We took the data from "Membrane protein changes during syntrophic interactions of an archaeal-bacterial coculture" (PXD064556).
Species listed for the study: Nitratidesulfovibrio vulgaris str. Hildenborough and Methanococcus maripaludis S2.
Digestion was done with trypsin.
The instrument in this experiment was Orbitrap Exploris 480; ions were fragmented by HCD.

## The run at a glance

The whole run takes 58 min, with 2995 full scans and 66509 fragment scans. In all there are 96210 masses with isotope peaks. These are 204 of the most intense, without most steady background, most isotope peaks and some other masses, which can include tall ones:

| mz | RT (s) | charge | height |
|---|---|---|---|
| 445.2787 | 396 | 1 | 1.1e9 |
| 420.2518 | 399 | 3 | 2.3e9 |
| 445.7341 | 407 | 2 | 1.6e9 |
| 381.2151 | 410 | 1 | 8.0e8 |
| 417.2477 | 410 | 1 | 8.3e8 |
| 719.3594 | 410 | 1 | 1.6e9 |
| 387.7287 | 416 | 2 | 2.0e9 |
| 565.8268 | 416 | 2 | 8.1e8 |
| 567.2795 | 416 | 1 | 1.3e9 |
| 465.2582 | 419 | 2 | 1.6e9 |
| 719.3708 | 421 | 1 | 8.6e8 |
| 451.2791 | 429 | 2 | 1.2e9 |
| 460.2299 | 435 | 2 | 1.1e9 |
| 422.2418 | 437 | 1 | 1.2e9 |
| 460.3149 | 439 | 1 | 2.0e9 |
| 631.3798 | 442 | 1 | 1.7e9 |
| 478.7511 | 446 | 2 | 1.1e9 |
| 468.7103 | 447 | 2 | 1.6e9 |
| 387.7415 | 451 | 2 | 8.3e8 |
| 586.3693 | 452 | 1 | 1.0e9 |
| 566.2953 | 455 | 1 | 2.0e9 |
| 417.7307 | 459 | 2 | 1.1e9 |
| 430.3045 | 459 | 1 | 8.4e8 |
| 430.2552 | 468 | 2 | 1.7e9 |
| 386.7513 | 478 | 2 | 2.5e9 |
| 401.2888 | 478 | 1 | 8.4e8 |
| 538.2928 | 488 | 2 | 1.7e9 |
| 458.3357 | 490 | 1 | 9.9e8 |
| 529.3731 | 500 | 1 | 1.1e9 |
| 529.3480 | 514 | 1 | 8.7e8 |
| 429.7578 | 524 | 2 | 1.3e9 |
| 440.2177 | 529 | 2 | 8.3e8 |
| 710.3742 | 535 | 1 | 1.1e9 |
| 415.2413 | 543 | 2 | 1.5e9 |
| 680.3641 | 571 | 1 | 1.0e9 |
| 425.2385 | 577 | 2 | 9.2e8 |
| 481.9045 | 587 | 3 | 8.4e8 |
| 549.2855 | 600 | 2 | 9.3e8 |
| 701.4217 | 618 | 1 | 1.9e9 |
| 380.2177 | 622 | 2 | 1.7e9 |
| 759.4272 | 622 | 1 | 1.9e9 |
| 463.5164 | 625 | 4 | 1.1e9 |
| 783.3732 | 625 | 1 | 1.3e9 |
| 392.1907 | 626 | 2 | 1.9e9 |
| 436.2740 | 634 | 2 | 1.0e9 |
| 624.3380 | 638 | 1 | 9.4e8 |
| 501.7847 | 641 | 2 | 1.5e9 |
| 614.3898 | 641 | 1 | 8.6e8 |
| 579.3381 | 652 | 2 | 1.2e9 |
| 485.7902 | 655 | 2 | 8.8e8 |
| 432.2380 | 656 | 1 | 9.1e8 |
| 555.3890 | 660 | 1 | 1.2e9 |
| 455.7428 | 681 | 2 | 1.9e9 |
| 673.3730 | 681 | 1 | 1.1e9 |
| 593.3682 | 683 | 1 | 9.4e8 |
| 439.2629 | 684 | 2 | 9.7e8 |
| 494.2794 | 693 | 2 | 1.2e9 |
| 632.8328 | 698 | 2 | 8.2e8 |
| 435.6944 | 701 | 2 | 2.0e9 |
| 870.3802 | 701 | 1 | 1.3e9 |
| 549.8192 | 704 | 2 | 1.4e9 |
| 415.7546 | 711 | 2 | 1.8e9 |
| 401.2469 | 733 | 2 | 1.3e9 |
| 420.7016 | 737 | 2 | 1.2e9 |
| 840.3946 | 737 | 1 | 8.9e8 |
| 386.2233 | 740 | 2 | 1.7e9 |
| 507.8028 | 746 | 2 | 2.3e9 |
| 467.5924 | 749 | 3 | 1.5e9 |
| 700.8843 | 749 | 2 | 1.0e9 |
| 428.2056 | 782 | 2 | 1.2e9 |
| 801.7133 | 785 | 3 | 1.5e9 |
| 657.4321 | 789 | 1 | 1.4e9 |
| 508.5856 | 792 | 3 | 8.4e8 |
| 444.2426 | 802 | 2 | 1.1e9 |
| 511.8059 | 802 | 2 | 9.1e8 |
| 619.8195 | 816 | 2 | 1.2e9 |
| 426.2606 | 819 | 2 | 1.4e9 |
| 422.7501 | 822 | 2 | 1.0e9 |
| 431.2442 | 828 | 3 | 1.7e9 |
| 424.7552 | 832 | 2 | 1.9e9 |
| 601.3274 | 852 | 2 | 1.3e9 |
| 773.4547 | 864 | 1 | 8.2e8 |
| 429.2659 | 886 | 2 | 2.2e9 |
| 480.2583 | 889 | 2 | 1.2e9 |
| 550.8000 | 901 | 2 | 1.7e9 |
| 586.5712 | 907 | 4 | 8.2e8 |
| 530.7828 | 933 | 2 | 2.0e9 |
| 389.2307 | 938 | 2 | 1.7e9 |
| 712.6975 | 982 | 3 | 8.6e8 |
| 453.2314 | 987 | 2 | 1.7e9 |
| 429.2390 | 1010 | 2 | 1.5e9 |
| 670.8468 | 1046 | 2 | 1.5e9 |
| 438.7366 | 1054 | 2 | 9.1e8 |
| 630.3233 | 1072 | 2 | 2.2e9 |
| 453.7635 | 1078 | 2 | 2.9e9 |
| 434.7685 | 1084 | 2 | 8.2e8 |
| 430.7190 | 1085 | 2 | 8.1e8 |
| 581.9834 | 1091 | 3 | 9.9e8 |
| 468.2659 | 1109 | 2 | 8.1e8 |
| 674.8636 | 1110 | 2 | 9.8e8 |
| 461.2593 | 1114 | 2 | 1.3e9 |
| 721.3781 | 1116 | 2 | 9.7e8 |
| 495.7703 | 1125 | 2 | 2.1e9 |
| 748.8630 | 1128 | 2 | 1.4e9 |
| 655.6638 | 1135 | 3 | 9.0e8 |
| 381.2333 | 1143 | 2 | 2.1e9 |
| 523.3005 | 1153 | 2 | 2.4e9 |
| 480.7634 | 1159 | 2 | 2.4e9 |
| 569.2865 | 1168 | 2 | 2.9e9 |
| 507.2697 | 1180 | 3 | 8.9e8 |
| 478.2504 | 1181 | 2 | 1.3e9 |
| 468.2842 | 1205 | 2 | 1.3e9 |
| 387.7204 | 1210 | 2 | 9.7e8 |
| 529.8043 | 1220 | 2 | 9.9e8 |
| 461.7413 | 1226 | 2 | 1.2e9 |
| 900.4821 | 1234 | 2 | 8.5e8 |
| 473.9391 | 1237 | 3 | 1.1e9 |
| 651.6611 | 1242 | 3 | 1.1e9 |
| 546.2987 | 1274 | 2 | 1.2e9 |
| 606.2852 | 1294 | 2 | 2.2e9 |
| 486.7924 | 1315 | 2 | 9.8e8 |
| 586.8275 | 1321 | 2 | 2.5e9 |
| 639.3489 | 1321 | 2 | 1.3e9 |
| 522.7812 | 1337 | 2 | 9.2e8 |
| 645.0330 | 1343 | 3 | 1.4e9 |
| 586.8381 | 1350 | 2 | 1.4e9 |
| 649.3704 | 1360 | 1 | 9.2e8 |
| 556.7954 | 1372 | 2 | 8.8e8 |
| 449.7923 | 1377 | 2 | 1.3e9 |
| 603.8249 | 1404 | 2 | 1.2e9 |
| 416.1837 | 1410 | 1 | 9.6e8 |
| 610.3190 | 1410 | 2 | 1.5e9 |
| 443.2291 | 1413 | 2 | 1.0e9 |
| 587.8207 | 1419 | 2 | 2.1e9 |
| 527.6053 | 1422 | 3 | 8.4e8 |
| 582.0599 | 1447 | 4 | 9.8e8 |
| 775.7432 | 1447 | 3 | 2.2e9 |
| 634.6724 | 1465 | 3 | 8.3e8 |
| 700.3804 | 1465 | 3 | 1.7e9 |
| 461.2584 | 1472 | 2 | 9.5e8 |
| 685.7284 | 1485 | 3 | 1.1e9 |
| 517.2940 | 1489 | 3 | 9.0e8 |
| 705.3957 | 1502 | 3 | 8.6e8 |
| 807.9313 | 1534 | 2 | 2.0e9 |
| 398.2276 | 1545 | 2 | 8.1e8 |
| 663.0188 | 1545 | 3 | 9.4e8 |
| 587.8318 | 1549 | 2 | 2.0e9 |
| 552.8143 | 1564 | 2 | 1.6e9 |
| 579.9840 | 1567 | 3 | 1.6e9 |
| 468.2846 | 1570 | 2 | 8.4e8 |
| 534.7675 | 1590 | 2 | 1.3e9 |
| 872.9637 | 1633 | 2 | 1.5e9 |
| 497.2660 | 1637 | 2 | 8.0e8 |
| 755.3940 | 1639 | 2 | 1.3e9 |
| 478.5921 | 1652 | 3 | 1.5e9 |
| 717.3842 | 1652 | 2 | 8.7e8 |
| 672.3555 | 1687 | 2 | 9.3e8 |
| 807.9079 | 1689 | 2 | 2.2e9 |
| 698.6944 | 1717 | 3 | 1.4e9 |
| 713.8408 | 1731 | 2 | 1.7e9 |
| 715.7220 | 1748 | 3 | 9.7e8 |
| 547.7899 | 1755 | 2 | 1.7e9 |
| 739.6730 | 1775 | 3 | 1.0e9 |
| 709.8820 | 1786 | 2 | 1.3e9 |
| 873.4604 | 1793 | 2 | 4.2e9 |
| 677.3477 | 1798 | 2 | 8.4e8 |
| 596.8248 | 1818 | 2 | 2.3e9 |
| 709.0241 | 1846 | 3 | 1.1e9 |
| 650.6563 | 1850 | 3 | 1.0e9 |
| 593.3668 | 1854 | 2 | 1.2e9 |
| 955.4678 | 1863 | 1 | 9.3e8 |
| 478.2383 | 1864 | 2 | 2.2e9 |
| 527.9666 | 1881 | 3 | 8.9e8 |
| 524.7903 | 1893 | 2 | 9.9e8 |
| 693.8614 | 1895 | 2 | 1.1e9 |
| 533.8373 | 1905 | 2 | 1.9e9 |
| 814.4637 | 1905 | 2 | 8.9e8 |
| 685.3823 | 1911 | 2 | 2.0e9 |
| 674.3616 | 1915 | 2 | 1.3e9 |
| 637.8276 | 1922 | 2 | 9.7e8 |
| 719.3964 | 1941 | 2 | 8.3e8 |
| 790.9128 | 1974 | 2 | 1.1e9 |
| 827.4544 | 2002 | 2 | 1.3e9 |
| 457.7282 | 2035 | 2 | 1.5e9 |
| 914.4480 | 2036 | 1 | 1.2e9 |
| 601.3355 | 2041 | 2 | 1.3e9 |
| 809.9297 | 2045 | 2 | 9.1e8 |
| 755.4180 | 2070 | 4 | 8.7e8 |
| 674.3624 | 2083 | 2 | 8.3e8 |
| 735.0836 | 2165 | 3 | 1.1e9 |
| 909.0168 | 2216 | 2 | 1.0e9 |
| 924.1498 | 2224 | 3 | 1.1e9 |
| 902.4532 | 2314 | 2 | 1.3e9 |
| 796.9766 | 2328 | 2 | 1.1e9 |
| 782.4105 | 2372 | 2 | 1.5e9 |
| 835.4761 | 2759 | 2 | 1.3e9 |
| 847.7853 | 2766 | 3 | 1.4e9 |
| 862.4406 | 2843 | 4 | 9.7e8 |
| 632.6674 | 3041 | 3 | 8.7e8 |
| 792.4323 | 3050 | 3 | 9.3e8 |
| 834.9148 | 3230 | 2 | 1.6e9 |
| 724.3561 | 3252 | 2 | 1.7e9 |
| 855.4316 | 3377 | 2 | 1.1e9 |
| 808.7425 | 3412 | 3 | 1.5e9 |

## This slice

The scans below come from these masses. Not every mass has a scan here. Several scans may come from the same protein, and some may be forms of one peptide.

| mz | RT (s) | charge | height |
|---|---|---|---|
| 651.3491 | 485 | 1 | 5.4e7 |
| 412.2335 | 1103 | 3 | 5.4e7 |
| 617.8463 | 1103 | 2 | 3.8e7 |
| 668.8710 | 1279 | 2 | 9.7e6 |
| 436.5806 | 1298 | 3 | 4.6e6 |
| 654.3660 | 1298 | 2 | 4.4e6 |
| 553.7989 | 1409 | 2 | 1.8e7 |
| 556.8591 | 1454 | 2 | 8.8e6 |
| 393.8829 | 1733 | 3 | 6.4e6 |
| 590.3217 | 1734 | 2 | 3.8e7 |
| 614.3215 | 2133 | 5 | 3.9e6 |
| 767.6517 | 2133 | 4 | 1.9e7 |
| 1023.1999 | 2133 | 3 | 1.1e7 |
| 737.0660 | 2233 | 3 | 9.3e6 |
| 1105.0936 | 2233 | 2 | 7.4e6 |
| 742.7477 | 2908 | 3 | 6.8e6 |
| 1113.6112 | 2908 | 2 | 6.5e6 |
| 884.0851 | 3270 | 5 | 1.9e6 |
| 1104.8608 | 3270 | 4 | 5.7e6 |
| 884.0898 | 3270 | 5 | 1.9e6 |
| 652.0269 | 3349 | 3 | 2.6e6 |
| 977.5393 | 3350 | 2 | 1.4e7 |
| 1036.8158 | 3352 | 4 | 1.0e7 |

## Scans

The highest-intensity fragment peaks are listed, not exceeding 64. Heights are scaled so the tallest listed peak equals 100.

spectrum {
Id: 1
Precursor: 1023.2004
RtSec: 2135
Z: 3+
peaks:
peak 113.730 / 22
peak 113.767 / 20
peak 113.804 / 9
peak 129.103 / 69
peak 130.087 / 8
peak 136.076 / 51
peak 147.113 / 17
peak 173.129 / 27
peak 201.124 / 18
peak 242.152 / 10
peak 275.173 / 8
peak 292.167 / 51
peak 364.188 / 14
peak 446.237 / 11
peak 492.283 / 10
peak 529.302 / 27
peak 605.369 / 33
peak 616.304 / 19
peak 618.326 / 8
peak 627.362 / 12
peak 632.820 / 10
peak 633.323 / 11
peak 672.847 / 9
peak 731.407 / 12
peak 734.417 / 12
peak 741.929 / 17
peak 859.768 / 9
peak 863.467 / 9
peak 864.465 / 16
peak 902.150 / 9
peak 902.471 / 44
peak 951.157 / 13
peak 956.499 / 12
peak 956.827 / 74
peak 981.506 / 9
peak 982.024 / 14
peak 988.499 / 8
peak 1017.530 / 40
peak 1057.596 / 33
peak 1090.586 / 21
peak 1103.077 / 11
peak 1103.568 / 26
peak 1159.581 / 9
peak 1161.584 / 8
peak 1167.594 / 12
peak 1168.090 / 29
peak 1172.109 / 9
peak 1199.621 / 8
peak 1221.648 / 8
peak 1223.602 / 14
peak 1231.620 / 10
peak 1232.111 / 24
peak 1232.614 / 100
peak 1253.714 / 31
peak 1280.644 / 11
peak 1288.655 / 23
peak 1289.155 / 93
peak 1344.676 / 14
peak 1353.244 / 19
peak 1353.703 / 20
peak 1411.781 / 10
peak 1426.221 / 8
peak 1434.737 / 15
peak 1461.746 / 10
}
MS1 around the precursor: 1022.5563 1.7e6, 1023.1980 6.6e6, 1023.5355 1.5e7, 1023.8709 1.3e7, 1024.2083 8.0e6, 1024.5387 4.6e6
Candidates:
1) SIYKIEENEKEVLVEFRDDITAGNGAK (secure)
Annotated peaks: 147.11 y1 +K, 275.17 y3 +GA, 446.24 y5 +GN, 618.33 y7 +TA, 731.41 y8 +I, 632.82 y12 2+, 1103.08 y20 2+, 1167.59 y21 2+ +E, 1232.11 y22 2+ +E, 1288.66 y23 2+ +I, 201.12 b2 +SI, 364.19 b3 +Y, 492.28 b4 +K, 605.37 b5 +I, 734.42 b6 +E, 902.47 b15 2+, 129.10 y1-H2O, 130.09 y1-NH3, 1223.60 y22-NH3 2+, 173.13 a2, 1017.53 parent-NH3 3+, 136.08 Imm-Y, 633.32 y12 2+ isotope, 1168.09 y21 2+ isotope

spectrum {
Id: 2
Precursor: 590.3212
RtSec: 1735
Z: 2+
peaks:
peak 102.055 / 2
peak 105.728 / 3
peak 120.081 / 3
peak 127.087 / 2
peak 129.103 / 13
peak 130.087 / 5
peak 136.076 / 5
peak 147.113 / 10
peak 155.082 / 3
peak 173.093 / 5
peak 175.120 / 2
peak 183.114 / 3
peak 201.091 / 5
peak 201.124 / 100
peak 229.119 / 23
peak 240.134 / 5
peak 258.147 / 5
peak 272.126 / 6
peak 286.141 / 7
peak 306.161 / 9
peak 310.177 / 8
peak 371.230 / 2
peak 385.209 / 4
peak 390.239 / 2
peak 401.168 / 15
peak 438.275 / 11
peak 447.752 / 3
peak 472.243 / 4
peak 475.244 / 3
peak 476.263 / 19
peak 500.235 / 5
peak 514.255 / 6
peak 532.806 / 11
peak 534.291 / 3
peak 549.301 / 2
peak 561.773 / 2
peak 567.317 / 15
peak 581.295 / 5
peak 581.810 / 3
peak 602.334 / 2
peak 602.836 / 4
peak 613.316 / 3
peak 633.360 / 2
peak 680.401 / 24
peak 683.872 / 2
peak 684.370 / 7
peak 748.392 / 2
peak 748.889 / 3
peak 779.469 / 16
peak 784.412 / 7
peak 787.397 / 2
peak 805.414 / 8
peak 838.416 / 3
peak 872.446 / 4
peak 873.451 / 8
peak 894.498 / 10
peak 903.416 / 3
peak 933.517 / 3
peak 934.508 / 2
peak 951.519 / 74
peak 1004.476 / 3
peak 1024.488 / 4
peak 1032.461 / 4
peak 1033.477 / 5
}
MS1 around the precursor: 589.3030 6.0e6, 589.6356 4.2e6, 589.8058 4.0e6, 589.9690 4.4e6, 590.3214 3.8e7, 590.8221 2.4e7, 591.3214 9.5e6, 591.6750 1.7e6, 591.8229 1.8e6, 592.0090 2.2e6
Candidates:
1) DLGDVLEKYK (secure)
Annotated peaks: 147.11 y1 +K, 310.18 y2 +Y, 438.28 y3 +K, 567.32 y4 +E, 680.40 y5 +L, 779.47 y6 +V, 390.24 y6 2+, 894.50 y7 +D, 447.75 y7 2+, 951.52 y8 +G, 476.26 y8 2+, 532.81 y9 2+ +L, 229.12 b2 +DL, 286.14 b3 +G, 401.17 b4 +D, 500.24 b5 +V, 613.32 b6 +L, 129.10 y1-H2O, 130.09 y1-NH3, 549.30 y4-H2O, 933.52 y8-H2O, 201.12 a2, 258.15 a3, 472.24 a5, 581.81 parent-NH3 2+, 272.13 int(GDV), 371.23 int(LEK), 385.21 int(LGDV), 534.29 int(LEKY), 102.06 Imm-E, 136.08 Imm-Y

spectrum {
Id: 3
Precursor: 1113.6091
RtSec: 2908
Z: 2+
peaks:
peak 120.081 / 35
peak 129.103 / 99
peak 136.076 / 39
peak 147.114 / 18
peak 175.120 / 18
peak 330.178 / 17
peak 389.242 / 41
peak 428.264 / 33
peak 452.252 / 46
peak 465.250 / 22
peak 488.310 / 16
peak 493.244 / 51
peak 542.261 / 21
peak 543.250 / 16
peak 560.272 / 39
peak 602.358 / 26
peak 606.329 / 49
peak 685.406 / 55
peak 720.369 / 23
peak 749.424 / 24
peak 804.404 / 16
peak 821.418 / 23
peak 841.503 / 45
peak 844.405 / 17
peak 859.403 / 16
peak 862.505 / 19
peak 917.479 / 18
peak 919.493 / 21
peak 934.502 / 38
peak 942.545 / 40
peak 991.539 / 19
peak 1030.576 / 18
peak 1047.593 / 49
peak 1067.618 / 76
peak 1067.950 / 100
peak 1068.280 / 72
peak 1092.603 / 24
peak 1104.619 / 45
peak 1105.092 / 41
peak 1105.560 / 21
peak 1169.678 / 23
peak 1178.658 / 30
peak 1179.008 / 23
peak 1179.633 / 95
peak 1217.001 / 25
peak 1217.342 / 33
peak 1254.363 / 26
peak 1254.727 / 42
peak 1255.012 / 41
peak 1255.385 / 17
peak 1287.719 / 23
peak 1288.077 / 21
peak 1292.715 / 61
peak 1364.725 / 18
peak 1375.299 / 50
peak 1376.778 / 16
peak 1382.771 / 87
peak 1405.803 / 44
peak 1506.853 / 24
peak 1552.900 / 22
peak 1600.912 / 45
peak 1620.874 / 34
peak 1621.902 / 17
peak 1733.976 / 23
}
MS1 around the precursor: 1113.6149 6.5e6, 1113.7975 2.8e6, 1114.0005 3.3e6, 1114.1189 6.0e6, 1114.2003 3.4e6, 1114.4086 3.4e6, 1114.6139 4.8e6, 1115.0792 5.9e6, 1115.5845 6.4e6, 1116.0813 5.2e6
Candidates:
1) SGKGYLNTLISTELFNVLEK (secure)
Annotated peaks: 147.11 y1 +K, 389.24 y3 +LE, 488.31 y4 +V, 602.36 y5 +N, 749.42 y6 +F, 862.51 y7 +L, 991.54 y8 +E, 1092.60 y9 +T, 1179.63 y10 +S, 1292.72 y11 +I, 1405.80 y12 +L, 1506.85 y13 +T, 1620.87 y14 +N, 1733.98 y15 +L, 330.18 b4, 493.24 b5 +Y, 606.33 b6 +L, 720.37 b7 +N, 821.42 b8 +T, 934.50 b9 +L, 1047.59 b10 +I, 1364.73 b13 +STE, 919.49 b17 2+, 129.10 y1-H2O, 804.40 b8-NH3, 917.48 b9-NH3, 1030.58 b10-NH3, 465.25 a5, 1104.62 parent-H2O 2+, 1105.09 parent-NH3 2+, 120.08 Imm-F, 136.08 Imm-Y

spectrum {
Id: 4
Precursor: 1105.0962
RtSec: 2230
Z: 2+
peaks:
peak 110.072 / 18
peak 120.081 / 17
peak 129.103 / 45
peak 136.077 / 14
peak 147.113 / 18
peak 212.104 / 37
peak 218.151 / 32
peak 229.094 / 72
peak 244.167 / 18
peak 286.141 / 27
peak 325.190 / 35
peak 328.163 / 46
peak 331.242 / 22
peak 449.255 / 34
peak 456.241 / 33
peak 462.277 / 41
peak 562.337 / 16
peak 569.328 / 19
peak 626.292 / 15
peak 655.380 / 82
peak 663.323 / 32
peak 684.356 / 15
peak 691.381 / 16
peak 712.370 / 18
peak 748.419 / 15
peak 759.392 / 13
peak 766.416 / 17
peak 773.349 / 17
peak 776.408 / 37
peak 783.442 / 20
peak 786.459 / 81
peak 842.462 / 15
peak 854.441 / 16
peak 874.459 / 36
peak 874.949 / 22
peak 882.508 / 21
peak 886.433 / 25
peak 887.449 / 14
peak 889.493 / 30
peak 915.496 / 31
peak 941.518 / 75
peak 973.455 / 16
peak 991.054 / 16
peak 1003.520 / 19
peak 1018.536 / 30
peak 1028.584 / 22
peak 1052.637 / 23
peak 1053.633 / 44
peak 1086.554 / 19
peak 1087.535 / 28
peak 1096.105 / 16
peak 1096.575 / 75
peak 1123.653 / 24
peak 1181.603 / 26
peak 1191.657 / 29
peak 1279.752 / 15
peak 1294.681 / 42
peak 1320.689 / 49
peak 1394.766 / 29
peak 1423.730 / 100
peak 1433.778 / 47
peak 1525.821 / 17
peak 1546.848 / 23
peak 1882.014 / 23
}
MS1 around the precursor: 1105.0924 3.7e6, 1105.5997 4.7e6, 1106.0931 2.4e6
Candidates:
1) NNVPTHLIEYIEPNIMIAK (secure)
Annotated peaks: 147.11 y1 +K, 218.15 y2 +A, 462.28 y4 +MI, 786.46 y7 +PNI, 915.50 y8 +E, 1028.58 y9 +I, 1191.66 y10 +Y, 1320.69 y11 +E, 1433.78 y12 +I, 1546.85 y13 +L, 842.46 y14 2+ +H, 1882.01 y16 +PT, 941.52 y16 2+, 991.05 y17 2+ +V, 229.09 b2 +NN, 328.16 b3 +V, 663.32 b6 +PTH, 776.41 b7 +L, 889.49 b8 +I, 1018.54 b9 +E, 1181.60 b10 +Y, 1294.68 b11 +I, 1423.73 b12 +E, 712.37 b12 2+, 874.46 b15 2+ +PNI, 129.10 y1-H2O, 1096.58 parent-NH3 2+, 212.10 int(PN), 325.19 int(PNI), 449.26 int(PTHL), 562.34 int(PTHLI), 691.38 int(PTHLIE), 110.07 Imm-H, 136.08 Imm-Y

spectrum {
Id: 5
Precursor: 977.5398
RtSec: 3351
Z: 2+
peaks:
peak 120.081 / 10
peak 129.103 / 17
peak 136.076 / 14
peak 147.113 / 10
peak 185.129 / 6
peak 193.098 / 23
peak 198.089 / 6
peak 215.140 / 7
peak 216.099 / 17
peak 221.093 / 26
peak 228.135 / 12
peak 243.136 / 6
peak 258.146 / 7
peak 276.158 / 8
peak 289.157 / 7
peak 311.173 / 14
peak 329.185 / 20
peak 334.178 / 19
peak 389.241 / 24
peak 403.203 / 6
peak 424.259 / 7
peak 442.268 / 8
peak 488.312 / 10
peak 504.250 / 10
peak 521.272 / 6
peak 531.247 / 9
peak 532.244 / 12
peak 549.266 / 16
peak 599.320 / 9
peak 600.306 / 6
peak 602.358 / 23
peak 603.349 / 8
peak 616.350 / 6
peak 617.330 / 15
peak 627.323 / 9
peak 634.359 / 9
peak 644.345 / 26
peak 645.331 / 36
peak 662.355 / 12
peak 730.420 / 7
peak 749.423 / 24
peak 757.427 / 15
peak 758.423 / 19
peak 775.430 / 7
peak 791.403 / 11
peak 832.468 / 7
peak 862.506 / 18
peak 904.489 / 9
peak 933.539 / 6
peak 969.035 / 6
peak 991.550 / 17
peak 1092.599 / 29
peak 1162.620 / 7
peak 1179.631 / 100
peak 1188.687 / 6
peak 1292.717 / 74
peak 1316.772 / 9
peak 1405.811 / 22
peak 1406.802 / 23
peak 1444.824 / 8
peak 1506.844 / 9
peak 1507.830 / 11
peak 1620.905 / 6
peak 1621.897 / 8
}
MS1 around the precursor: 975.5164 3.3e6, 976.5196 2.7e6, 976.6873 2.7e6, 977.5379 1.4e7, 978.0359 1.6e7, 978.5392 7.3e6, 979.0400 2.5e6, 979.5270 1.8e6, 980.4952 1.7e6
Relative to scan 3, this peptide measures about 272.14 Da lighter. Recurring here: that scan's y7, y8, y9, y10, y11, y12, y13 and y14. Shifted by that mass: scan 3's b8 to 549.27 (b5 here), b9 to 662.36 (b6 here).
Candidates:
1) GYLNTLISTELFNVLEK (secure)
Annotated peaks: 147.11 y1 +K, 276.16 y2 +E, 389.24 y3 +L, 488.31 y4 +V, 602.36 y5 +N, 749.42 y6 +F, 862.51 y7 +L, 991.55 y8 +E, 1092.60 y9 +T, 1179.63 y10 +S, 1292.72 y11 +I, 1405.81 y12 +L, 1506.84 y13 +T, 1620.91 y14 +N, 221.09 b2 +GY, 334.18 b3 +L, 549.27 b5 +NT, 662.36 b6 +L, 775.43 b7 +I, 129.10 y1-H2O, 258.15 y2-H2O, 1162.62 y10-NH3, 532.24 b5-NH3, 644.35 b6-H2O, 645.33 b6-NH3, 757.43 b7-H2O, 758.42 b7-NH3, 193.10 a2, 521.27 a5, 634.36 a6, 969.04 parent-NH3 2+, 198.09 int(NT-H2O), 215.14 int(TL), 216.10 int(NT), 228.14 int(LN), 243.14 int(EL), 311.17 int(LNT-H2O), 329.19 int(LNT), 442.27 int(LNTL), 504.25 int(ELFN), 120.08 Imm-F, 136.08 Imm-Y, 1621.90 y14 isotope

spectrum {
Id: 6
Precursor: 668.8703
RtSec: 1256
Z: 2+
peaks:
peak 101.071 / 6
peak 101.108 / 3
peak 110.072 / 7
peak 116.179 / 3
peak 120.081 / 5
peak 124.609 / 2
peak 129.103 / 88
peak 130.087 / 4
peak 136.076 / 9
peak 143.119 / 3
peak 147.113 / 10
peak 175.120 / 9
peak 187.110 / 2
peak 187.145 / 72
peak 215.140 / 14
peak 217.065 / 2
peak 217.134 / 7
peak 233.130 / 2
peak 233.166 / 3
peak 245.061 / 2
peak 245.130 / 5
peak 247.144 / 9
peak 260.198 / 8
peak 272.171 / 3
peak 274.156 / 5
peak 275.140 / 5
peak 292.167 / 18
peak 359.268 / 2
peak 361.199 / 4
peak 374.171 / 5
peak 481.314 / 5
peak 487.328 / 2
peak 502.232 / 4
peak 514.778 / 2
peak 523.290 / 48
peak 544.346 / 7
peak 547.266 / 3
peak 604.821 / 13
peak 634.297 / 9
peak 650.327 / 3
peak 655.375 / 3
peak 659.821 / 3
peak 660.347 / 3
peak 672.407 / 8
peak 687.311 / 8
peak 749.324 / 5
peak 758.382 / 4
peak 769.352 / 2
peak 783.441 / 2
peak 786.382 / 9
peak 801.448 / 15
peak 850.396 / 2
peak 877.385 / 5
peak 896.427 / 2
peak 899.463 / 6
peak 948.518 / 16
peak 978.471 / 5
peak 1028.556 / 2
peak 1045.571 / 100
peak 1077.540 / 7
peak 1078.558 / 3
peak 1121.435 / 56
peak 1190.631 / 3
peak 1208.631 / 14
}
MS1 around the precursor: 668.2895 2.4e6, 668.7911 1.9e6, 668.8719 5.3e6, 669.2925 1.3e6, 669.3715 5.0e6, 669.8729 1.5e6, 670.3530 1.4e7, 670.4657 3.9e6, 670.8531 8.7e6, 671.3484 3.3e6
Candidates:
1) KYPFEQGQVLK (secure)
Annotated peaks: 147.11 y1 +K, 260.20 y2 +L, 359.27 y3 +V, 487.33 y4 +Q, 544.35 y5 +G, 672.41 y6 +Q, 801.45 y7 +E, 948.52 y8 +F, 1045.57 y9 +P, 523.29 y9 2+, 1208.63 y10 +Y, 604.82 y10 2+, 292.17 b2 +KY, 978.47 b8, 1077.54 b9 +V, 1190.63 b10 +L, 129.10 y1-H2O, 130.09 y1-NH3, 655.38 y6-NH3, 783.44 y7-H2O, 514.78 y9-NH3 2+, 274.16 b2-H2O, 275.14 b2-NH3, 101.11 a1, 217.13 int(PF-CO), 245.13 int(PF), 374.17 int(PFE), 502.23 int(PFEQ), 687.31 int(PFEQGQ), 101.07 Imm-Q, 120.08 Imm-F, 136.08 Imm-Y

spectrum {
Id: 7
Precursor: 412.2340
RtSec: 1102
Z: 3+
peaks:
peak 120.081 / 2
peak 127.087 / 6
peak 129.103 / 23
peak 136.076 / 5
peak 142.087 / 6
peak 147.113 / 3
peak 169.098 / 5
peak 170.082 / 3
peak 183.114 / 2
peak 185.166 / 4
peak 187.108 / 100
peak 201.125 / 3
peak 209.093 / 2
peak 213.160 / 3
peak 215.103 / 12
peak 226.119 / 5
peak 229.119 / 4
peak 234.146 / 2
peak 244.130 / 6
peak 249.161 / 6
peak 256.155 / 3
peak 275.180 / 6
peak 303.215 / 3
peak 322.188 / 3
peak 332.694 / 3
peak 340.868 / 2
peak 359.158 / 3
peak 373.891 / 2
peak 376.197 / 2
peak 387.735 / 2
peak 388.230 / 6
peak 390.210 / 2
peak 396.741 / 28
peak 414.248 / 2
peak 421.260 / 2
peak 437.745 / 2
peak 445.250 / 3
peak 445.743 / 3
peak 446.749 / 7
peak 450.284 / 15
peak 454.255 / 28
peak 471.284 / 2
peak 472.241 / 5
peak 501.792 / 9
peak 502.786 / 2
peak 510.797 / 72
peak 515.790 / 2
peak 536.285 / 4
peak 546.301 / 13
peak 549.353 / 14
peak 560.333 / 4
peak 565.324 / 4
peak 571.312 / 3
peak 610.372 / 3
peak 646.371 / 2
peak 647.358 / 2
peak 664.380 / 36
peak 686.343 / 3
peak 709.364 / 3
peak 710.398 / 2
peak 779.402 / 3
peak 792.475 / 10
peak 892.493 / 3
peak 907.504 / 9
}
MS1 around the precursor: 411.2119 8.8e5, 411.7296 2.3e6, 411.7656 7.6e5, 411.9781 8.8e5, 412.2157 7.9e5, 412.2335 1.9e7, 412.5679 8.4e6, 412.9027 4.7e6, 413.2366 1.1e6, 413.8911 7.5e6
Candidates:
1) DVLDKDVFRK (secure)
Annotated peaks: 147.11 y1 +K, 303.22 y2 +R, 450.28 y3 +F, 549.35 y4 +V, 275.18 y4 2+, 664.38 y5 +D, 332.69 y5 2+, 792.48 y6 +K, 396.74 y6 2+, 907.50 y7 +D, 454.26 y7 2+, 510.80 y8 2+ +L, 340.87 y8 3+, 560.33 y9 2+ +V, 373.89 y9 3+, 215.10 b2 +DV, 571.31 b5 +LDK, 686.34 b6 +D, 129.10 y1-H2O, 646.37 y5-H2O, 647.36 y5-NH3, 387.74 y6-H2O 2+, 388.23 y6-NH3 2+, 445.25 y7-H2O 2+, 445.74 y7-NH3 2+, 501.79 y8-H2O 2+, 536.29 b9-NH3 2+, 187.11 a2, 185.17 int(VL-CO), 201.13 int(LD-CO), 213.16 int(VL), 229.12 int(LD), 244.13 int(DK), 359.16 int(DKD), 472.24 int(LDKD), 120.08 Imm-F

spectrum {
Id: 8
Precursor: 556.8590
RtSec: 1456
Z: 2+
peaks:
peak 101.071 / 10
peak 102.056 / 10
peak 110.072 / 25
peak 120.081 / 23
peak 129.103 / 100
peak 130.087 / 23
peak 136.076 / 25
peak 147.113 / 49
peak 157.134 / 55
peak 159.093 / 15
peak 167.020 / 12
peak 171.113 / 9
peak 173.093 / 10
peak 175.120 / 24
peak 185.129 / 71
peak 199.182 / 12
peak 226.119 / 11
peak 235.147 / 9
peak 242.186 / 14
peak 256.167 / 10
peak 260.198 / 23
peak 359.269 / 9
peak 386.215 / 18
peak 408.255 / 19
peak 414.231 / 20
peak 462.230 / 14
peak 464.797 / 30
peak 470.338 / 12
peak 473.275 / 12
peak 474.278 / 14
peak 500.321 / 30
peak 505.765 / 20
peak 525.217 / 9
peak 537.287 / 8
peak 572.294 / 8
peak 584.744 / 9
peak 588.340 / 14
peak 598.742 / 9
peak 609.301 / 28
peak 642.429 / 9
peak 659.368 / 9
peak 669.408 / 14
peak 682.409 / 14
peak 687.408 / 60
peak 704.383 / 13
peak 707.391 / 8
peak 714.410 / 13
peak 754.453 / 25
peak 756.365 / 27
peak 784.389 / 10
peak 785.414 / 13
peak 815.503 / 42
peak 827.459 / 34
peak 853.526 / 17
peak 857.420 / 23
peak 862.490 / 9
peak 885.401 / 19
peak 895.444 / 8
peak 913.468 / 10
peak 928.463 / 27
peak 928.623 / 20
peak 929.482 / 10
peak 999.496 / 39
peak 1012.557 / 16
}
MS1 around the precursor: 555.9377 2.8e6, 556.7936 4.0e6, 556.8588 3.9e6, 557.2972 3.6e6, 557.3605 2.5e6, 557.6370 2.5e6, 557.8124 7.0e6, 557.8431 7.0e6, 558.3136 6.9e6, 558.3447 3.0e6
Candidates:
1) LALKVNDVLK (secure)
Annotated peaks: 147.11 y1 +K, 260.20 y2 +L, 359.27 y3 +V, 588.34 y5 +ND, 687.41 y6 +V, 815.50 y7 +K, 408.26 y7 2+, 464.80 y8 2+ +L, 500.32 y9 2+ +A, 185.13 b2 +LA, 754.45 b7, 853.53 b8 +V, 129.10 y1-H2O, 130.09 y1-NH3, 242.19 y2-H2O, 157.13 a2

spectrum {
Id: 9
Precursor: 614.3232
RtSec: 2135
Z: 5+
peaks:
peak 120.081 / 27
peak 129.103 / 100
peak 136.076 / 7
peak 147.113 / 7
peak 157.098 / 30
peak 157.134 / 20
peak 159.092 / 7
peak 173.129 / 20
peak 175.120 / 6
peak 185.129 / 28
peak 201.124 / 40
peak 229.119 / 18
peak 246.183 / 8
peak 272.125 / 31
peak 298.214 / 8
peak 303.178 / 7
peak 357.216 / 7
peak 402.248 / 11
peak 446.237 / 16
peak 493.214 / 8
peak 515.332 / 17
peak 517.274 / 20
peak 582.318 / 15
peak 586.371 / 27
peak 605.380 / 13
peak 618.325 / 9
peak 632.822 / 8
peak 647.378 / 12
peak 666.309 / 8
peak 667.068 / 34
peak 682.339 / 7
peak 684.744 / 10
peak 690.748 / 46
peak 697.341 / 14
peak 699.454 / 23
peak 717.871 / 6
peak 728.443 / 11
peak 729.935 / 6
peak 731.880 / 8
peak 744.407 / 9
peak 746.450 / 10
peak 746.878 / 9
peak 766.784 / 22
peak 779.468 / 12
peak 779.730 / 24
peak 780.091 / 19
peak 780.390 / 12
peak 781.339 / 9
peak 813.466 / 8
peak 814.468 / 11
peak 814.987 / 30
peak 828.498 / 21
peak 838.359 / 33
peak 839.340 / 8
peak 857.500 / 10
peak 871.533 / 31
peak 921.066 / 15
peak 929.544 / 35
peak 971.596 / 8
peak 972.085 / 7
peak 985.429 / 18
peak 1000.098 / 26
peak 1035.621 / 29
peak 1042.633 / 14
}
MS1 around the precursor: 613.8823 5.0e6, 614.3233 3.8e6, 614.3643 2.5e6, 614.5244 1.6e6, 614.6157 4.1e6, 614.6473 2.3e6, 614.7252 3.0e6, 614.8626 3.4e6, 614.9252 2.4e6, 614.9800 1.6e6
The same neutral mass as scan 1, at another charge and at about the same time. The peaks in common include that scan's b2, y1, y5, y7 and y12 2+.
Candidates:
1) SIYKIEENEKEVLVEFRDDITAGNGAK (probable)
Annotated peaks: 147.11 y1 +K, 446.24 y5, 517.27 y6 +A, 618.33 y7 +T, 632.82 y12 2+, 697.34 y13 2+ +E, 746.88 y14 2+ +V, 201.12 b2 +SI, 682.34 b11 2+, 731.88 b12 2+ +V, 779.73 b19 3+, 129.10 y1-H2O, 173.13 a2, 120.08 Imm-F, 136.08 Imm-Y
Likely co-fragmented peptide: ALLTELALVQR [z=2] - 175.12 y1, 185.13 b2, 298.21 b3, 303.18 y2, 402.25 y3, 515.33 y4, 586.37 y5, 699.45 y6, 828.50 y7, 929.54 y8, 1042.63 y9

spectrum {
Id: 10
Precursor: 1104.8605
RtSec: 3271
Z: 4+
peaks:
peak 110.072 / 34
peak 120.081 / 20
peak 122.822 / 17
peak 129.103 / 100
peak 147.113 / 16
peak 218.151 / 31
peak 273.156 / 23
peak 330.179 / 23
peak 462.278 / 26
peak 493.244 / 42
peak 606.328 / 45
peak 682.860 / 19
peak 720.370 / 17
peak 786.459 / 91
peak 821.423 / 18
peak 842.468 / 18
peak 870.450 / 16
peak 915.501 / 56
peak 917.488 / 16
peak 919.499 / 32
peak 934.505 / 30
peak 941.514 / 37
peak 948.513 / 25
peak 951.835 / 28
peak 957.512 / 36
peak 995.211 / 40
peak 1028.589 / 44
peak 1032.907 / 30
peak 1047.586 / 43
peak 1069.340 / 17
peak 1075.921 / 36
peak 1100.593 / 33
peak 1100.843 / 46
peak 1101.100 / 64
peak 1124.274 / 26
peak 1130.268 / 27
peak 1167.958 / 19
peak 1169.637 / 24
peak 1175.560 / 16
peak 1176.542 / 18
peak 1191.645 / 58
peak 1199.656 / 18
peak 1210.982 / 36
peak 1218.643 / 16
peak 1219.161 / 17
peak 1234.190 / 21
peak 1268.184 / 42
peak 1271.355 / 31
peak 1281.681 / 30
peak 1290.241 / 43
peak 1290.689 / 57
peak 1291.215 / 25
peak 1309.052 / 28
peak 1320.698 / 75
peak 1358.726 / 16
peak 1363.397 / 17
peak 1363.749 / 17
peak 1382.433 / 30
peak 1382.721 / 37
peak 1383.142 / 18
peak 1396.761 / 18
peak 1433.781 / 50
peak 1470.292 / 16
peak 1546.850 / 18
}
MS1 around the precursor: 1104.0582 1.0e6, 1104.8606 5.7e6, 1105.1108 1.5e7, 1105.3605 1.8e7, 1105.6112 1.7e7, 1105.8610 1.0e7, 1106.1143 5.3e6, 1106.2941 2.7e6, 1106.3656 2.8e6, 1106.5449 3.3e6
Compared with scan 3, the neutral mass is about 2190.21 Da heavier. Shared peaks include that scan's b5, b6, b7, b8, b9, b10, b17 2+ and y1.
Candidates:
1) SGKGYLNTLISTELFNVLEKNNVPTHLIEYIEPNIMIAK (probable)
Annotated peaks: 147.11 y1 +K, 218.15 y2 +A, 462.28 y4 +MI, 786.46 y7 +PNI, 915.50 y8 +E, 1028.59 y9 +I, 1191.65 y10 +Y, 1320.70 y11 +E, 1433.78 y12 +I, 1546.85 y13 +L, 842.47 y14 2+ +H, 941.51 y16 2+ +PT, 1396.76 y24 2+, 1470.29 y25 2+ +F, 273.16 b3 +SGK, 330.18 b4 +G, 493.24 b5 +Y, 606.33 b6 +L, 720.37 b7 +N, 821.42 b8 +T, 934.51 b9 +L, 1047.59 b10 +I, 682.86 b13 2+ +STE, 919.50 b17 2+, 1218.64 b22 2+, 1268.18 b23 2+ +V, 957.51 b26 3+ +PTH, 995.21 b27 3+ +L, 1032.91 b28 3+ +I, 1075.92 b29 3+ +E, 1130.27 b30 3+ +Y, 1167.96 b31 3+ +I, 1210.98 b32 3+ +E, 129.10 y1-H2O, 1281.68 y22-NH3 2+, 917.49 b9-NH3, 1358.73 b25-NH3 2+, 1100.59 parent-NH3 4+, 110.07 Imm-H, 120.08 Imm-F, 1100.84 parent-NH3 4+ isotope, 1101.10 parent-NH3 4+ 2nd isotope

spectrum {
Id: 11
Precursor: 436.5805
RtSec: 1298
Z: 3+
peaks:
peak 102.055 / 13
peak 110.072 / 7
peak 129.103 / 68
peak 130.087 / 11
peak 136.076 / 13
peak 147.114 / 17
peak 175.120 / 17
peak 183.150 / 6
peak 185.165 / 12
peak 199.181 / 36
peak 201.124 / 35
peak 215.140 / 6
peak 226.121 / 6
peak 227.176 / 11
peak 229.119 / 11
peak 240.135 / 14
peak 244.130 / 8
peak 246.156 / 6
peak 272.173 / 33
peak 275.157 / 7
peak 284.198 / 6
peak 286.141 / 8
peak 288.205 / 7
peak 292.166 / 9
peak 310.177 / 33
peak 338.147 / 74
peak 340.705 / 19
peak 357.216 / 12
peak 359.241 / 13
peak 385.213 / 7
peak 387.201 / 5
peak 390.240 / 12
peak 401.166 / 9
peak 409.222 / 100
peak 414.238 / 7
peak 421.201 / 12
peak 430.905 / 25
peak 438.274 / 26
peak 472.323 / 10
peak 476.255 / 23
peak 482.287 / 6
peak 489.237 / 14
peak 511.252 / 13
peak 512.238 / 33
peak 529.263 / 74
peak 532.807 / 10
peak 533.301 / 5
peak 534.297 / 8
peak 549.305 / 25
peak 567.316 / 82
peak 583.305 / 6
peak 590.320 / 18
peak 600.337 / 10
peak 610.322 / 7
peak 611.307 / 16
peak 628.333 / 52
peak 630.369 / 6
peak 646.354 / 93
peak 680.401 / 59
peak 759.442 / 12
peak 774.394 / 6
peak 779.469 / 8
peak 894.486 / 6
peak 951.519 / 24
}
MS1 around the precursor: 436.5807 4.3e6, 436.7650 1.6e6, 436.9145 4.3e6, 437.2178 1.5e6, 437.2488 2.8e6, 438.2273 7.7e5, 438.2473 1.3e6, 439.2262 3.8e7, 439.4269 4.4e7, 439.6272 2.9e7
Relative to scan 2, this peptide measures about 128.09 Da heavier. Shared peaks include scan 2's y2, y3, y4, y5, y6, y6 2+, y8 and y9 2+. Shifted by that mass: that scan's b2 to 357.22 (b3 here), b3 to 414.24 (b4 here), b4 to 529.26 (b5 here), b5 to 628.33 (b6 here).
Candidates:
1) KDLGDVLEKYK (secure)
Annotated peaks: 147.11 y1 +K, 310.18 y2 +Y, 438.27 y3 +K, 567.32 y4 +E, 680.40 y5 +L, 340.71 y5 2+, 779.47 y6 +V, 390.24 y6 2+, 951.52 y8 +GD, 532.81 y9 2+ +L, 590.32 y10 2+ +D, 244.13 b2 +KD, 357.22 b3 +L, 414.24 b4 +G, 529.26 b5 +D, 628.33 b6 +V, 129.10 y1-H2O, 130.09 y1-NH3, 292.17 y2-H2O, 549.31 y4-H2O, 275.16 y4-H2O 2+, 226.12 b2-H2O, 511.25 b5-H2O, 512.24 b5-NH3, 610.32 b6-H2O, 611.31 b6-NH3, 600.34 a6, 430.91 parent-NH3 3+, 201.12 int(DL-CO), 229.12 int(DL), 286.14 int(DLG), 385.21 int(LGDV), 401.17 int(DLGD), 534.30 int(LEKY), 102.06 Imm-E, 136.08 Imm-Y

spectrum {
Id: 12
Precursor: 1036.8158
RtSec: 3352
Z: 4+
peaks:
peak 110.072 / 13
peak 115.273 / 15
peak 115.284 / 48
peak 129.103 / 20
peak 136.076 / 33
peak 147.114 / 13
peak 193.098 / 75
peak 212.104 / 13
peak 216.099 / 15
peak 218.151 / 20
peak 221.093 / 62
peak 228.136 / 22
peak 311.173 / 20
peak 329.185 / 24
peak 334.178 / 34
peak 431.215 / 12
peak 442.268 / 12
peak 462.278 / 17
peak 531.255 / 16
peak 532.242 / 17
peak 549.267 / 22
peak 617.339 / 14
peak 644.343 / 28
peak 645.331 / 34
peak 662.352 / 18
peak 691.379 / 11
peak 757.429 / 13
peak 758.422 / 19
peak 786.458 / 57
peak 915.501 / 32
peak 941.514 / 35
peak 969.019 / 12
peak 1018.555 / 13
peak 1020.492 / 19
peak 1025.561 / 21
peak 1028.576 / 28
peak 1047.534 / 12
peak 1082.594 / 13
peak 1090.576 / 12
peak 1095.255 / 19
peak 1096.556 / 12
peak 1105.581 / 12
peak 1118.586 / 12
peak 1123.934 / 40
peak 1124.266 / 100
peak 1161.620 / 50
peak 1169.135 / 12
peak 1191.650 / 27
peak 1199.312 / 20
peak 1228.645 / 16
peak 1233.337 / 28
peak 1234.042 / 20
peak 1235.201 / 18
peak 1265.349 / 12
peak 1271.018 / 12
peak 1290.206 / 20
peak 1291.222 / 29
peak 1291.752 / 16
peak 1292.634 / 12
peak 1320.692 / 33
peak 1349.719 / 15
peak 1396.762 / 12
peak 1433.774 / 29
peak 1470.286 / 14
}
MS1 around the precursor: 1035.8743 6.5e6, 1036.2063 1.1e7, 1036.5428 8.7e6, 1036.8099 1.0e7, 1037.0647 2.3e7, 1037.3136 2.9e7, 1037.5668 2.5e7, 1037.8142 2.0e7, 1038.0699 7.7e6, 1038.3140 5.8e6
Relative to scan 10, the neutral mass is about 272.18 Da lighter. Shared peaks include that scan's y8, y9, y10, y11, y12, y16 2+, y24 2+ and y25 2+.
Candidates:
1) GYLNTLISTELFNVLEKNNVPTHLIEYIEPNIMIAK (secure)
Annotated peaks: 147.11 y1 +K, 218.15 y2 +A, 462.28 y4 +MI, 786.46 y7 +PNI, 915.50 y8 +E, 1028.58 y9 +I, 1191.65 y10 +Y, 1320.69 y11 +E, 1433.77 y12 +I, 941.51 y16 2+, 1169.14 y20 2+, 1290.21 y22 2+ +LE, 1396.76 y24 2+ +NV, 1470.29 y25 2+ +F, 1123.93 y29 3+, 1161.62 y30 3+ +I, 1199.31 y31 3+ +L, 1271.02 y33 3+ +NT, 221.09 b2 +GY, 334.18 b3 +L, 549.27 b5 +NT, 662.35 b6 +L, 1025.56 b18 2+, 129.10 y1-H2O, 531.26 b5-H2O, 532.24 b5-NH3, 644.34 b6-H2O, 645.33 b6-NH3, 757.43 b7-H2O, 193.10 a2, 212.10 int(PN), 216.10 int(NT), 228.14 int(LN), 311.17 int(NVP), 329.19 int(LNT), 431.22 int(ISTE), 442.27 int(LNTL), 691.38 int(PTHLIE), 110.07 Imm-H, 136.08 Imm-Y, 1124.27 y29 3+ isotope

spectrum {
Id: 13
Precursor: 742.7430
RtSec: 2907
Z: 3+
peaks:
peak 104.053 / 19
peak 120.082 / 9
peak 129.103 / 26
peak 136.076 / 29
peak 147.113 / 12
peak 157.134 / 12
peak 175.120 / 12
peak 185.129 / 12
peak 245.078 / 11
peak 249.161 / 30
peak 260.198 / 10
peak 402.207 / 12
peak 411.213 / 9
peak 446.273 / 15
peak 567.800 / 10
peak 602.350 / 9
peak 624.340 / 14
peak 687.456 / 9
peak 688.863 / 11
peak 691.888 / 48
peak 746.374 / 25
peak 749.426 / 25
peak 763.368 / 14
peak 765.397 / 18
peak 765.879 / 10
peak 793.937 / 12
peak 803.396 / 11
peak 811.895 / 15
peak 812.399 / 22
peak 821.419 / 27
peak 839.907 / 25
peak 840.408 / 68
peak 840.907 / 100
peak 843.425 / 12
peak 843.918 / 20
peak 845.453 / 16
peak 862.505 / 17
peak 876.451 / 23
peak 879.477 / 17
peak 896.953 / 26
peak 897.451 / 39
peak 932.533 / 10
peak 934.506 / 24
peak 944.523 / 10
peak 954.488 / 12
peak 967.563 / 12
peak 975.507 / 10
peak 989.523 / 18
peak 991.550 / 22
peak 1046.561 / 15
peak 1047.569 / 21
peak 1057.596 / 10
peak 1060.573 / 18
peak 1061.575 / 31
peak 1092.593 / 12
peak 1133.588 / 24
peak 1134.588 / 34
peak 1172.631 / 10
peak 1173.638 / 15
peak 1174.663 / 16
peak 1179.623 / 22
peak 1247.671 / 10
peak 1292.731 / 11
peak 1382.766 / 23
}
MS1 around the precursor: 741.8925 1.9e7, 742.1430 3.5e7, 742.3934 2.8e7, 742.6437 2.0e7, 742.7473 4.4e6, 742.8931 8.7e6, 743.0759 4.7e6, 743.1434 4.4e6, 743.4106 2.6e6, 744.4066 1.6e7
The same neutral mass as scan 3, in a different charge state and at about the same time. Shared peaks include that scan's y1, y5, y6, y7, y8, y9, y10 and y11.
Candidates:
1) SGKGYLNTLISTELFNVLEK (probable)
Annotated peaks: 147.11 y1 +K, 602.35 y5, 749.43 y6 +F, 862.51 y7 +L, 991.55 y8 +E, 1092.59 y9 +T, 1179.62 y10 +S, 1292.73 y11 +I, 821.42 b8, 411.21 b8 2+, 934.51 b9 +L, 1047.57 b10 +I, 567.80 b11 2+ +S, 129.10 y1-H2O, 1061.58 y19-NH3 2+, 803.40 b8-H2O, 402.21 b8-H2O 2+, 120.08 Imm-F, 136.08 Imm-Y
Likely co-fragmented peptide: YKDLQDIIAILGMDELSDEDKLTVAR [z=4] - 175.12 y1, 446.27 y4, 687.46 y6, 763.37 b6, 876.45 b7, 1060.57 b9, 1133.59 y10

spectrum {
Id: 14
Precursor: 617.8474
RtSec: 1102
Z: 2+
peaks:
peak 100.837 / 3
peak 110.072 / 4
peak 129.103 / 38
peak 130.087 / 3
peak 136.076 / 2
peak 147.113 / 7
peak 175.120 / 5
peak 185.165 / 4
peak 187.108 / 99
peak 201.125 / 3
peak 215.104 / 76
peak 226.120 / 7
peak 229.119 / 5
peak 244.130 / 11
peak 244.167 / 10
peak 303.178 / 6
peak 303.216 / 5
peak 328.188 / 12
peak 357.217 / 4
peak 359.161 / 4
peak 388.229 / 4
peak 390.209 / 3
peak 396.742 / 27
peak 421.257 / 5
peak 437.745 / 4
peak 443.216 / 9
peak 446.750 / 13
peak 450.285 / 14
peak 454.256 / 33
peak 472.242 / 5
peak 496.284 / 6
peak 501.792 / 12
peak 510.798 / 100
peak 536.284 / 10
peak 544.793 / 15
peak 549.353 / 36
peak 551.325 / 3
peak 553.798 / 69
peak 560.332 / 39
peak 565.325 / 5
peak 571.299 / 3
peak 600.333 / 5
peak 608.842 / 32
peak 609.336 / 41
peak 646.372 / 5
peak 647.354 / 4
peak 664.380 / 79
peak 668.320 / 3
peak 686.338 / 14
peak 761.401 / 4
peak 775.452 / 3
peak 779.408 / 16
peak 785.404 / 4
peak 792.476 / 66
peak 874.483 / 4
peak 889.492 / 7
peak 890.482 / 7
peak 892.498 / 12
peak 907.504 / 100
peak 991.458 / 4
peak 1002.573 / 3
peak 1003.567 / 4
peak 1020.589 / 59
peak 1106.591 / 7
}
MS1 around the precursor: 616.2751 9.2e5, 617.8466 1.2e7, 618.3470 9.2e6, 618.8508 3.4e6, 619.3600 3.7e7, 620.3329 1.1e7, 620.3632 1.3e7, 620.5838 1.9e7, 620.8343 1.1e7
Same neutral mass as scan 7, in a different charge state and at about the same time. Recurring here: scan 7's y4, y5, y6, y6 2+, y7, y7 2+, y8 2+ and y9 2+.
Candidates:
1) DVLDKDVFRK (secure)
Annotated peaks: 147.11 y1 +K, 303.22 y2 +R, 450.29 y3 +F, 549.35 y4 +V, 664.38 y5 +D, 792.48 y6 +K, 396.74 y6 2+, 907.50 y7 +D, 454.26 y7 2+, 1020.59 y8 +L, 510.80 y8 2+, 560.33 y9 2+ +V, 215.10 b2 +DV, 328.19 b3 +L, 443.22 b4 +D, 686.34 b6 +KD, 785.40 b7 +V, 544.79 b9 2+ +FR, 129.10 y1-H2O, 130.09 y1-NH3, 646.37 y5-H2O, 647.35 y5-NH3, 775.45 y6-NH3, 388.23 y6-NH3 2+, 889.49 y7-H2O, 890.48 y7-NH3, 1002.57 y8-H2O, 1003.57 y8-NH3, 501.79 y8-H2O 2+, 551.33 y9-H2O 2+, 536.28 b9-NH3 2+, 187.11 a2, 608.84 parent-H2O 2+, 609.34 parent-NH3 2+, 201.13 int(LD-CO), 229.12 int(LD), 244.13 int(DK), 357.22 int(LDK), 472.24 int(LDKD)

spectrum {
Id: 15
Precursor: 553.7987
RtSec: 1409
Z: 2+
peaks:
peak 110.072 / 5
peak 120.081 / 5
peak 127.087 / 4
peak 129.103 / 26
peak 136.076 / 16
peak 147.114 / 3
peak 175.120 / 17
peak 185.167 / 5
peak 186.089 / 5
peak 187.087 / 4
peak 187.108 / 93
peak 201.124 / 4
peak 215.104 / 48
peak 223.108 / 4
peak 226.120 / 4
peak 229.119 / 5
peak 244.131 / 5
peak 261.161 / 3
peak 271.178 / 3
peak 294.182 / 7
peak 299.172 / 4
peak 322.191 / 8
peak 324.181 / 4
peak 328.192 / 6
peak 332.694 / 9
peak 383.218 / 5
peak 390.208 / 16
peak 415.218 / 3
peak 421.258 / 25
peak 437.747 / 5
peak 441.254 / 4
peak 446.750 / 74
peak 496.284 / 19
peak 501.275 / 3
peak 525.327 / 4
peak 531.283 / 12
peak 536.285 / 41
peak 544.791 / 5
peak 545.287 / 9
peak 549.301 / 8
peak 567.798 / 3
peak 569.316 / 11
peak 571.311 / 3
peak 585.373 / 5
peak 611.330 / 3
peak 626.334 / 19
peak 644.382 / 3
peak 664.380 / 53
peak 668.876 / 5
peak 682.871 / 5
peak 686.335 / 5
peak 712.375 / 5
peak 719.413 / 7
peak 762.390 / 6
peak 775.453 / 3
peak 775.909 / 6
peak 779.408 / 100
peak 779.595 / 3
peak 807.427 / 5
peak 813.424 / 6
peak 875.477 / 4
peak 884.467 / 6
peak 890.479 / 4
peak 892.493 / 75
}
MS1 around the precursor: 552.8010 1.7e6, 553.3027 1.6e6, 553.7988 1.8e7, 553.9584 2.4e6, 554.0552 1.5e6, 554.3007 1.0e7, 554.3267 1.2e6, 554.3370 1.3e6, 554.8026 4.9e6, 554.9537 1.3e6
Against scan 7, this peptide measures about 128.10 Da lighter. The peaks in common include scan 7's b2, b5 and b6. Shifted by that mass: scan 7's y2 to 175.12 (y1 here), y3 to 322.19 (y2 here), y4 to 421.26 (y3 here), y5 to 536.29 (y4 here), y6 to 664.38 (y5 here).
Candidates:
1) DVLDKDVFR (secure)
Annotated peaks: 175.12 y1 +R, 322.19 y2 +F, 421.26 y3 +V, 536.29 y4 +D, 664.38 y5 +K, 332.69 y5 2+, 779.41 y6 +D, 390.21 y6 2+, 892.49 y7 +L, 446.75 y7 2+, 496.28 y8 2+ +V, 215.10 b2 +DV, 328.19 b3 +L, 571.31 b5 +DK, 686.34 b6 +D, 324.18 y5-NH3 2+, 437.75 y7-H2O 2+, 187.11 a2, 544.79 parent-H2O 2+, 545.29 parent-NH3 2+, 201.12 int(LD-CO), 229.12 int(LD), 244.13 int(DK), 120.08 Imm-F
Likely co-fragmented peptide: QGLQVSYATTLDHAR [z=3] - 186.09 b2, 299.17 b3, 383.22 y3, 611.33 y5, 712.38 y6, 813.42 y7, 884.47 y8

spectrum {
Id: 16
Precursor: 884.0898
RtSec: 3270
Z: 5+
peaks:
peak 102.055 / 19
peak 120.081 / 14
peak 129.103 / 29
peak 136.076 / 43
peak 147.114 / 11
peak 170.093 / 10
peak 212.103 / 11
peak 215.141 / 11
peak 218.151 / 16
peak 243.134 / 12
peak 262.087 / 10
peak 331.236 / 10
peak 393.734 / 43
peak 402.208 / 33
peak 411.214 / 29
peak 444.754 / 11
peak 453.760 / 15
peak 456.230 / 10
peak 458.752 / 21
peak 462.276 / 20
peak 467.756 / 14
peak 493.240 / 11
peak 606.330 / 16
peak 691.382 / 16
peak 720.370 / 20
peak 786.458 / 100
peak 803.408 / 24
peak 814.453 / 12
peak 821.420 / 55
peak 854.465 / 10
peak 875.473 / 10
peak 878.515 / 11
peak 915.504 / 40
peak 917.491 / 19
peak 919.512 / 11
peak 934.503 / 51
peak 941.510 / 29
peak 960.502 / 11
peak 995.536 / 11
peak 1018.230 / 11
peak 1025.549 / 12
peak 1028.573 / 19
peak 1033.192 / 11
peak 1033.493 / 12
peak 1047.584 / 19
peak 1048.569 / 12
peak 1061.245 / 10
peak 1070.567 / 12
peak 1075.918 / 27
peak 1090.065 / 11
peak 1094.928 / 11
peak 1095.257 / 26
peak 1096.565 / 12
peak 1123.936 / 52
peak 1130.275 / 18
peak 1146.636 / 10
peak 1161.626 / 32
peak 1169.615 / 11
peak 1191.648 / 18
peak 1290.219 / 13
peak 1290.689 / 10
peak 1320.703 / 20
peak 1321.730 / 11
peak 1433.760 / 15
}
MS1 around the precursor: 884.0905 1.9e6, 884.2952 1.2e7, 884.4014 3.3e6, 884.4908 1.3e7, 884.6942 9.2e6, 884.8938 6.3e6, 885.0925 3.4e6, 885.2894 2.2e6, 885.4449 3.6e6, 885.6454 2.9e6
Same neutral mass as scan 10, in a different charge state and at about the same time. Recurring here: scan 10's y1, y2, y4, y7, y8, y10, y11 and y16 2+.
Candidates:
1) SGKGYLNTLISTELFNVLEKNNVPTHLIEYIEPNIMIAK (probable)
Annotated peaks: 147.11 y1 +K, 218.15 y2 +A, 331.24 y3 +I, 462.28 y4 +M, 786.46 y7 +PNI, 393.73 y7 2+, 915.50 y8 +E, 1191.65 y10 +YI, 1320.70 y11 +E, 941.51 y16 2+, 1290.22 y22 2+, 1018.23 y26 3+, 1061.25 y27 3+ +E, 1094.93 y28 3+ +T, 1123.94 y29 3+ +S, 493.24 b5, 606.33 b6 +L, 720.37 b7 +N, 821.42 b8 +T, 411.21 b8 2+, 934.50 b9 +L, 467.76 b9 2+, 1047.58 b10 +I, 1161.63 b21 2+, 1075.92 b29 3+, 1130.28 b30 3+ +Y, 129.10 y1-H2O, 803.41 b8-H2O, 402.21 b8-H2O 2+, 458.75 b9-H2O 2+, 212.10 int(PN), 215.14 int(TL), 243.13 int(EL), 456.23 int(PNIM), 691.38 int(PTHLIE), 102.06 Imm-E, 120.08 Imm-F, 136.08 Imm-Y, 1095.26 y28 3+ isotope

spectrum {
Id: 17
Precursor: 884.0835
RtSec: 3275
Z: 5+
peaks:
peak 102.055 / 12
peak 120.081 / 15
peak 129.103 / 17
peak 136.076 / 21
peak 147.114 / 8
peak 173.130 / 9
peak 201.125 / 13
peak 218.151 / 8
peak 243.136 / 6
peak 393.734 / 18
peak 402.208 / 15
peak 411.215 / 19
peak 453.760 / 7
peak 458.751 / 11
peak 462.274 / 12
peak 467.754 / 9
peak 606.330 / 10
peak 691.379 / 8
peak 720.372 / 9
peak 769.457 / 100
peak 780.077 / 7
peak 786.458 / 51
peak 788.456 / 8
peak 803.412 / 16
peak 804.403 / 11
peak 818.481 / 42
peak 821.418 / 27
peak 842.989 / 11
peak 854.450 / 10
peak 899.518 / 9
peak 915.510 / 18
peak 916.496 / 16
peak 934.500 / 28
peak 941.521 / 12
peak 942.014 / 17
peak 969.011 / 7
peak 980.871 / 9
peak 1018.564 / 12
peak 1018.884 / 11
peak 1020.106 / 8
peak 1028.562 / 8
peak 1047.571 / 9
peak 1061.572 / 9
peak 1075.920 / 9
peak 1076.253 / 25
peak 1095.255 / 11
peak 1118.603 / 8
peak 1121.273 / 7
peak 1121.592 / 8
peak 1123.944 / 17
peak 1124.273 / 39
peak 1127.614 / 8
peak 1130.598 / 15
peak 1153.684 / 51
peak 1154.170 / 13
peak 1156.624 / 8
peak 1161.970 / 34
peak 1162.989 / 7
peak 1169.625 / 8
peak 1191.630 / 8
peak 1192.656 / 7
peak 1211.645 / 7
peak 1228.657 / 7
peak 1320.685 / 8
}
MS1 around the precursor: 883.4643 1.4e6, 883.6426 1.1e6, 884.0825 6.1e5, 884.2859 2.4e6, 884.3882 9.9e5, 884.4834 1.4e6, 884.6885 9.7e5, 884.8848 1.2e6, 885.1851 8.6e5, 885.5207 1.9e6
Same precursor as scan 16 and at about the same time. Shared peaks include that scan's y4, y7, y7 2+, y8, y10, y11, y16 2+ and y29 3+.
Candidates:
1) SGKGYLNTLISTELFNVLEKNNVPTHLIEYIEPNIMIAK (probable)
Annotated peaks: 147.11 y1 +K, 218.15 y2 +A, 462.27 y4 +MI, 786.46 y7 +PNI, 393.73 y7 2+, 915.51 y8 +E, 1028.56 y9 +I, 1191.63 y10 +Y, 1320.69 y11 +E, 941.52 y16 2+, 1123.94 y29 3+, 606.33 b6, 720.37 b7 +N, 821.42 b8 +T, 411.22 b8 2+, 934.50 b9 +L, 467.75 b9 2+, 1047.57 b10 +I, 1075.92 b29 3+, 129.10 y1-H2O, 201.13 y2-NH3, 803.41 b8-H2O, 804.40 b8-NH3, 402.21 b8-H2O 2+, 916.50 b9-H2O, 458.75 b9-H2O 2+, 243.14 int(EL), 691.38 int(PTHLIE), 102.06 Imm-E, 120.08 Imm-F, 136.08 Imm-Y, 942.01 y16 2+ isotope, 1076.25 b29 3+ isotope, 1124.27 y29 3+ isotope

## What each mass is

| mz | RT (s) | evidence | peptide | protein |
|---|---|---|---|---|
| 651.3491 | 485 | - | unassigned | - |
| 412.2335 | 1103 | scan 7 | DVLDKDVFRK | purC |
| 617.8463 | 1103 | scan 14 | DVLDKDVFRK | purC |
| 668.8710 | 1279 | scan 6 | KYPFEQGQVLK | purC |
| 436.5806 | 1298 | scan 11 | KDLGDVLEKYK | purC |
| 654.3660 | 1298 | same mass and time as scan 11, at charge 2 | KDLGDVLEKYK | purC |
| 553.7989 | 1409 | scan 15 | DVLDKDVFR | purC |
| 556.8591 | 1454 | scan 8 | LALKVNDVLK | purC |
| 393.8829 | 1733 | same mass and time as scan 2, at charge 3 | DLGDVLEKYK | purC |
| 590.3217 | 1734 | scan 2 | DLGDVLEKYK | purC |
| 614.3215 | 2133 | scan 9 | SIYKIEENEKEVLVEFRDDITAGNGAK | purC |
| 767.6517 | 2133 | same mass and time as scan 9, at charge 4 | SIYKIEENEKEVLVEFRDDITAGNGAK | purC |
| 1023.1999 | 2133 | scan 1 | SIYKIEENEKEVLVEFRDDITAGNGAK | purC |
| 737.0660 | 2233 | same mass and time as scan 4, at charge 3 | NNVPTHLIEYIEPNIMIAK | purC |
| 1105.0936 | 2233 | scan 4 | NNVPTHLIEYIEPNIMIAK | purC |
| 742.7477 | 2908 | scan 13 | SGKGYLNTLISTELFNVLEK | purC |
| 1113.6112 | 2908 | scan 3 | SGKGYLNTLISTELFNVLEK | purC |
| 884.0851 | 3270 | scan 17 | SGKGYLNTLISTELFNVLEKNNVPTHLIEYIEPNIMIAK | purC |
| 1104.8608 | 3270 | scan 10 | SGKGYLNTLISTELFNVLEKNNVPTHLIEYIEPNIMIAK | purC |
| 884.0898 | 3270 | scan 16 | SGKGYLNTLISTELFNVLEKNNVPTHLIEYIEPNIMIAK | purC |
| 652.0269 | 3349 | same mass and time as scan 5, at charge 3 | GYLNTLISTELFNVLEK | purC |
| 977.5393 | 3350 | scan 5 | GYLNTLISTELFNVLEK | purC |
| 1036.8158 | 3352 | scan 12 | GYLNTLISTELFNVLEKNNVPTHLIEYIEPNIMIAK | purC |

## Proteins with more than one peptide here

- Scans 1, 2, 3, 4, 5, 6, 7, 8, 9, 10, 11, 12, 13, 14, 15, 16 and 17: 12 peptides of Phosphoribosylaminoimidazole-succinocarboxamide synthase (purC, Q6LZT3, Methanococcus maripaludis). These scans cover residues 22-48, 53-91, 113-123, 163-172 and 217-236 of its 246 residues.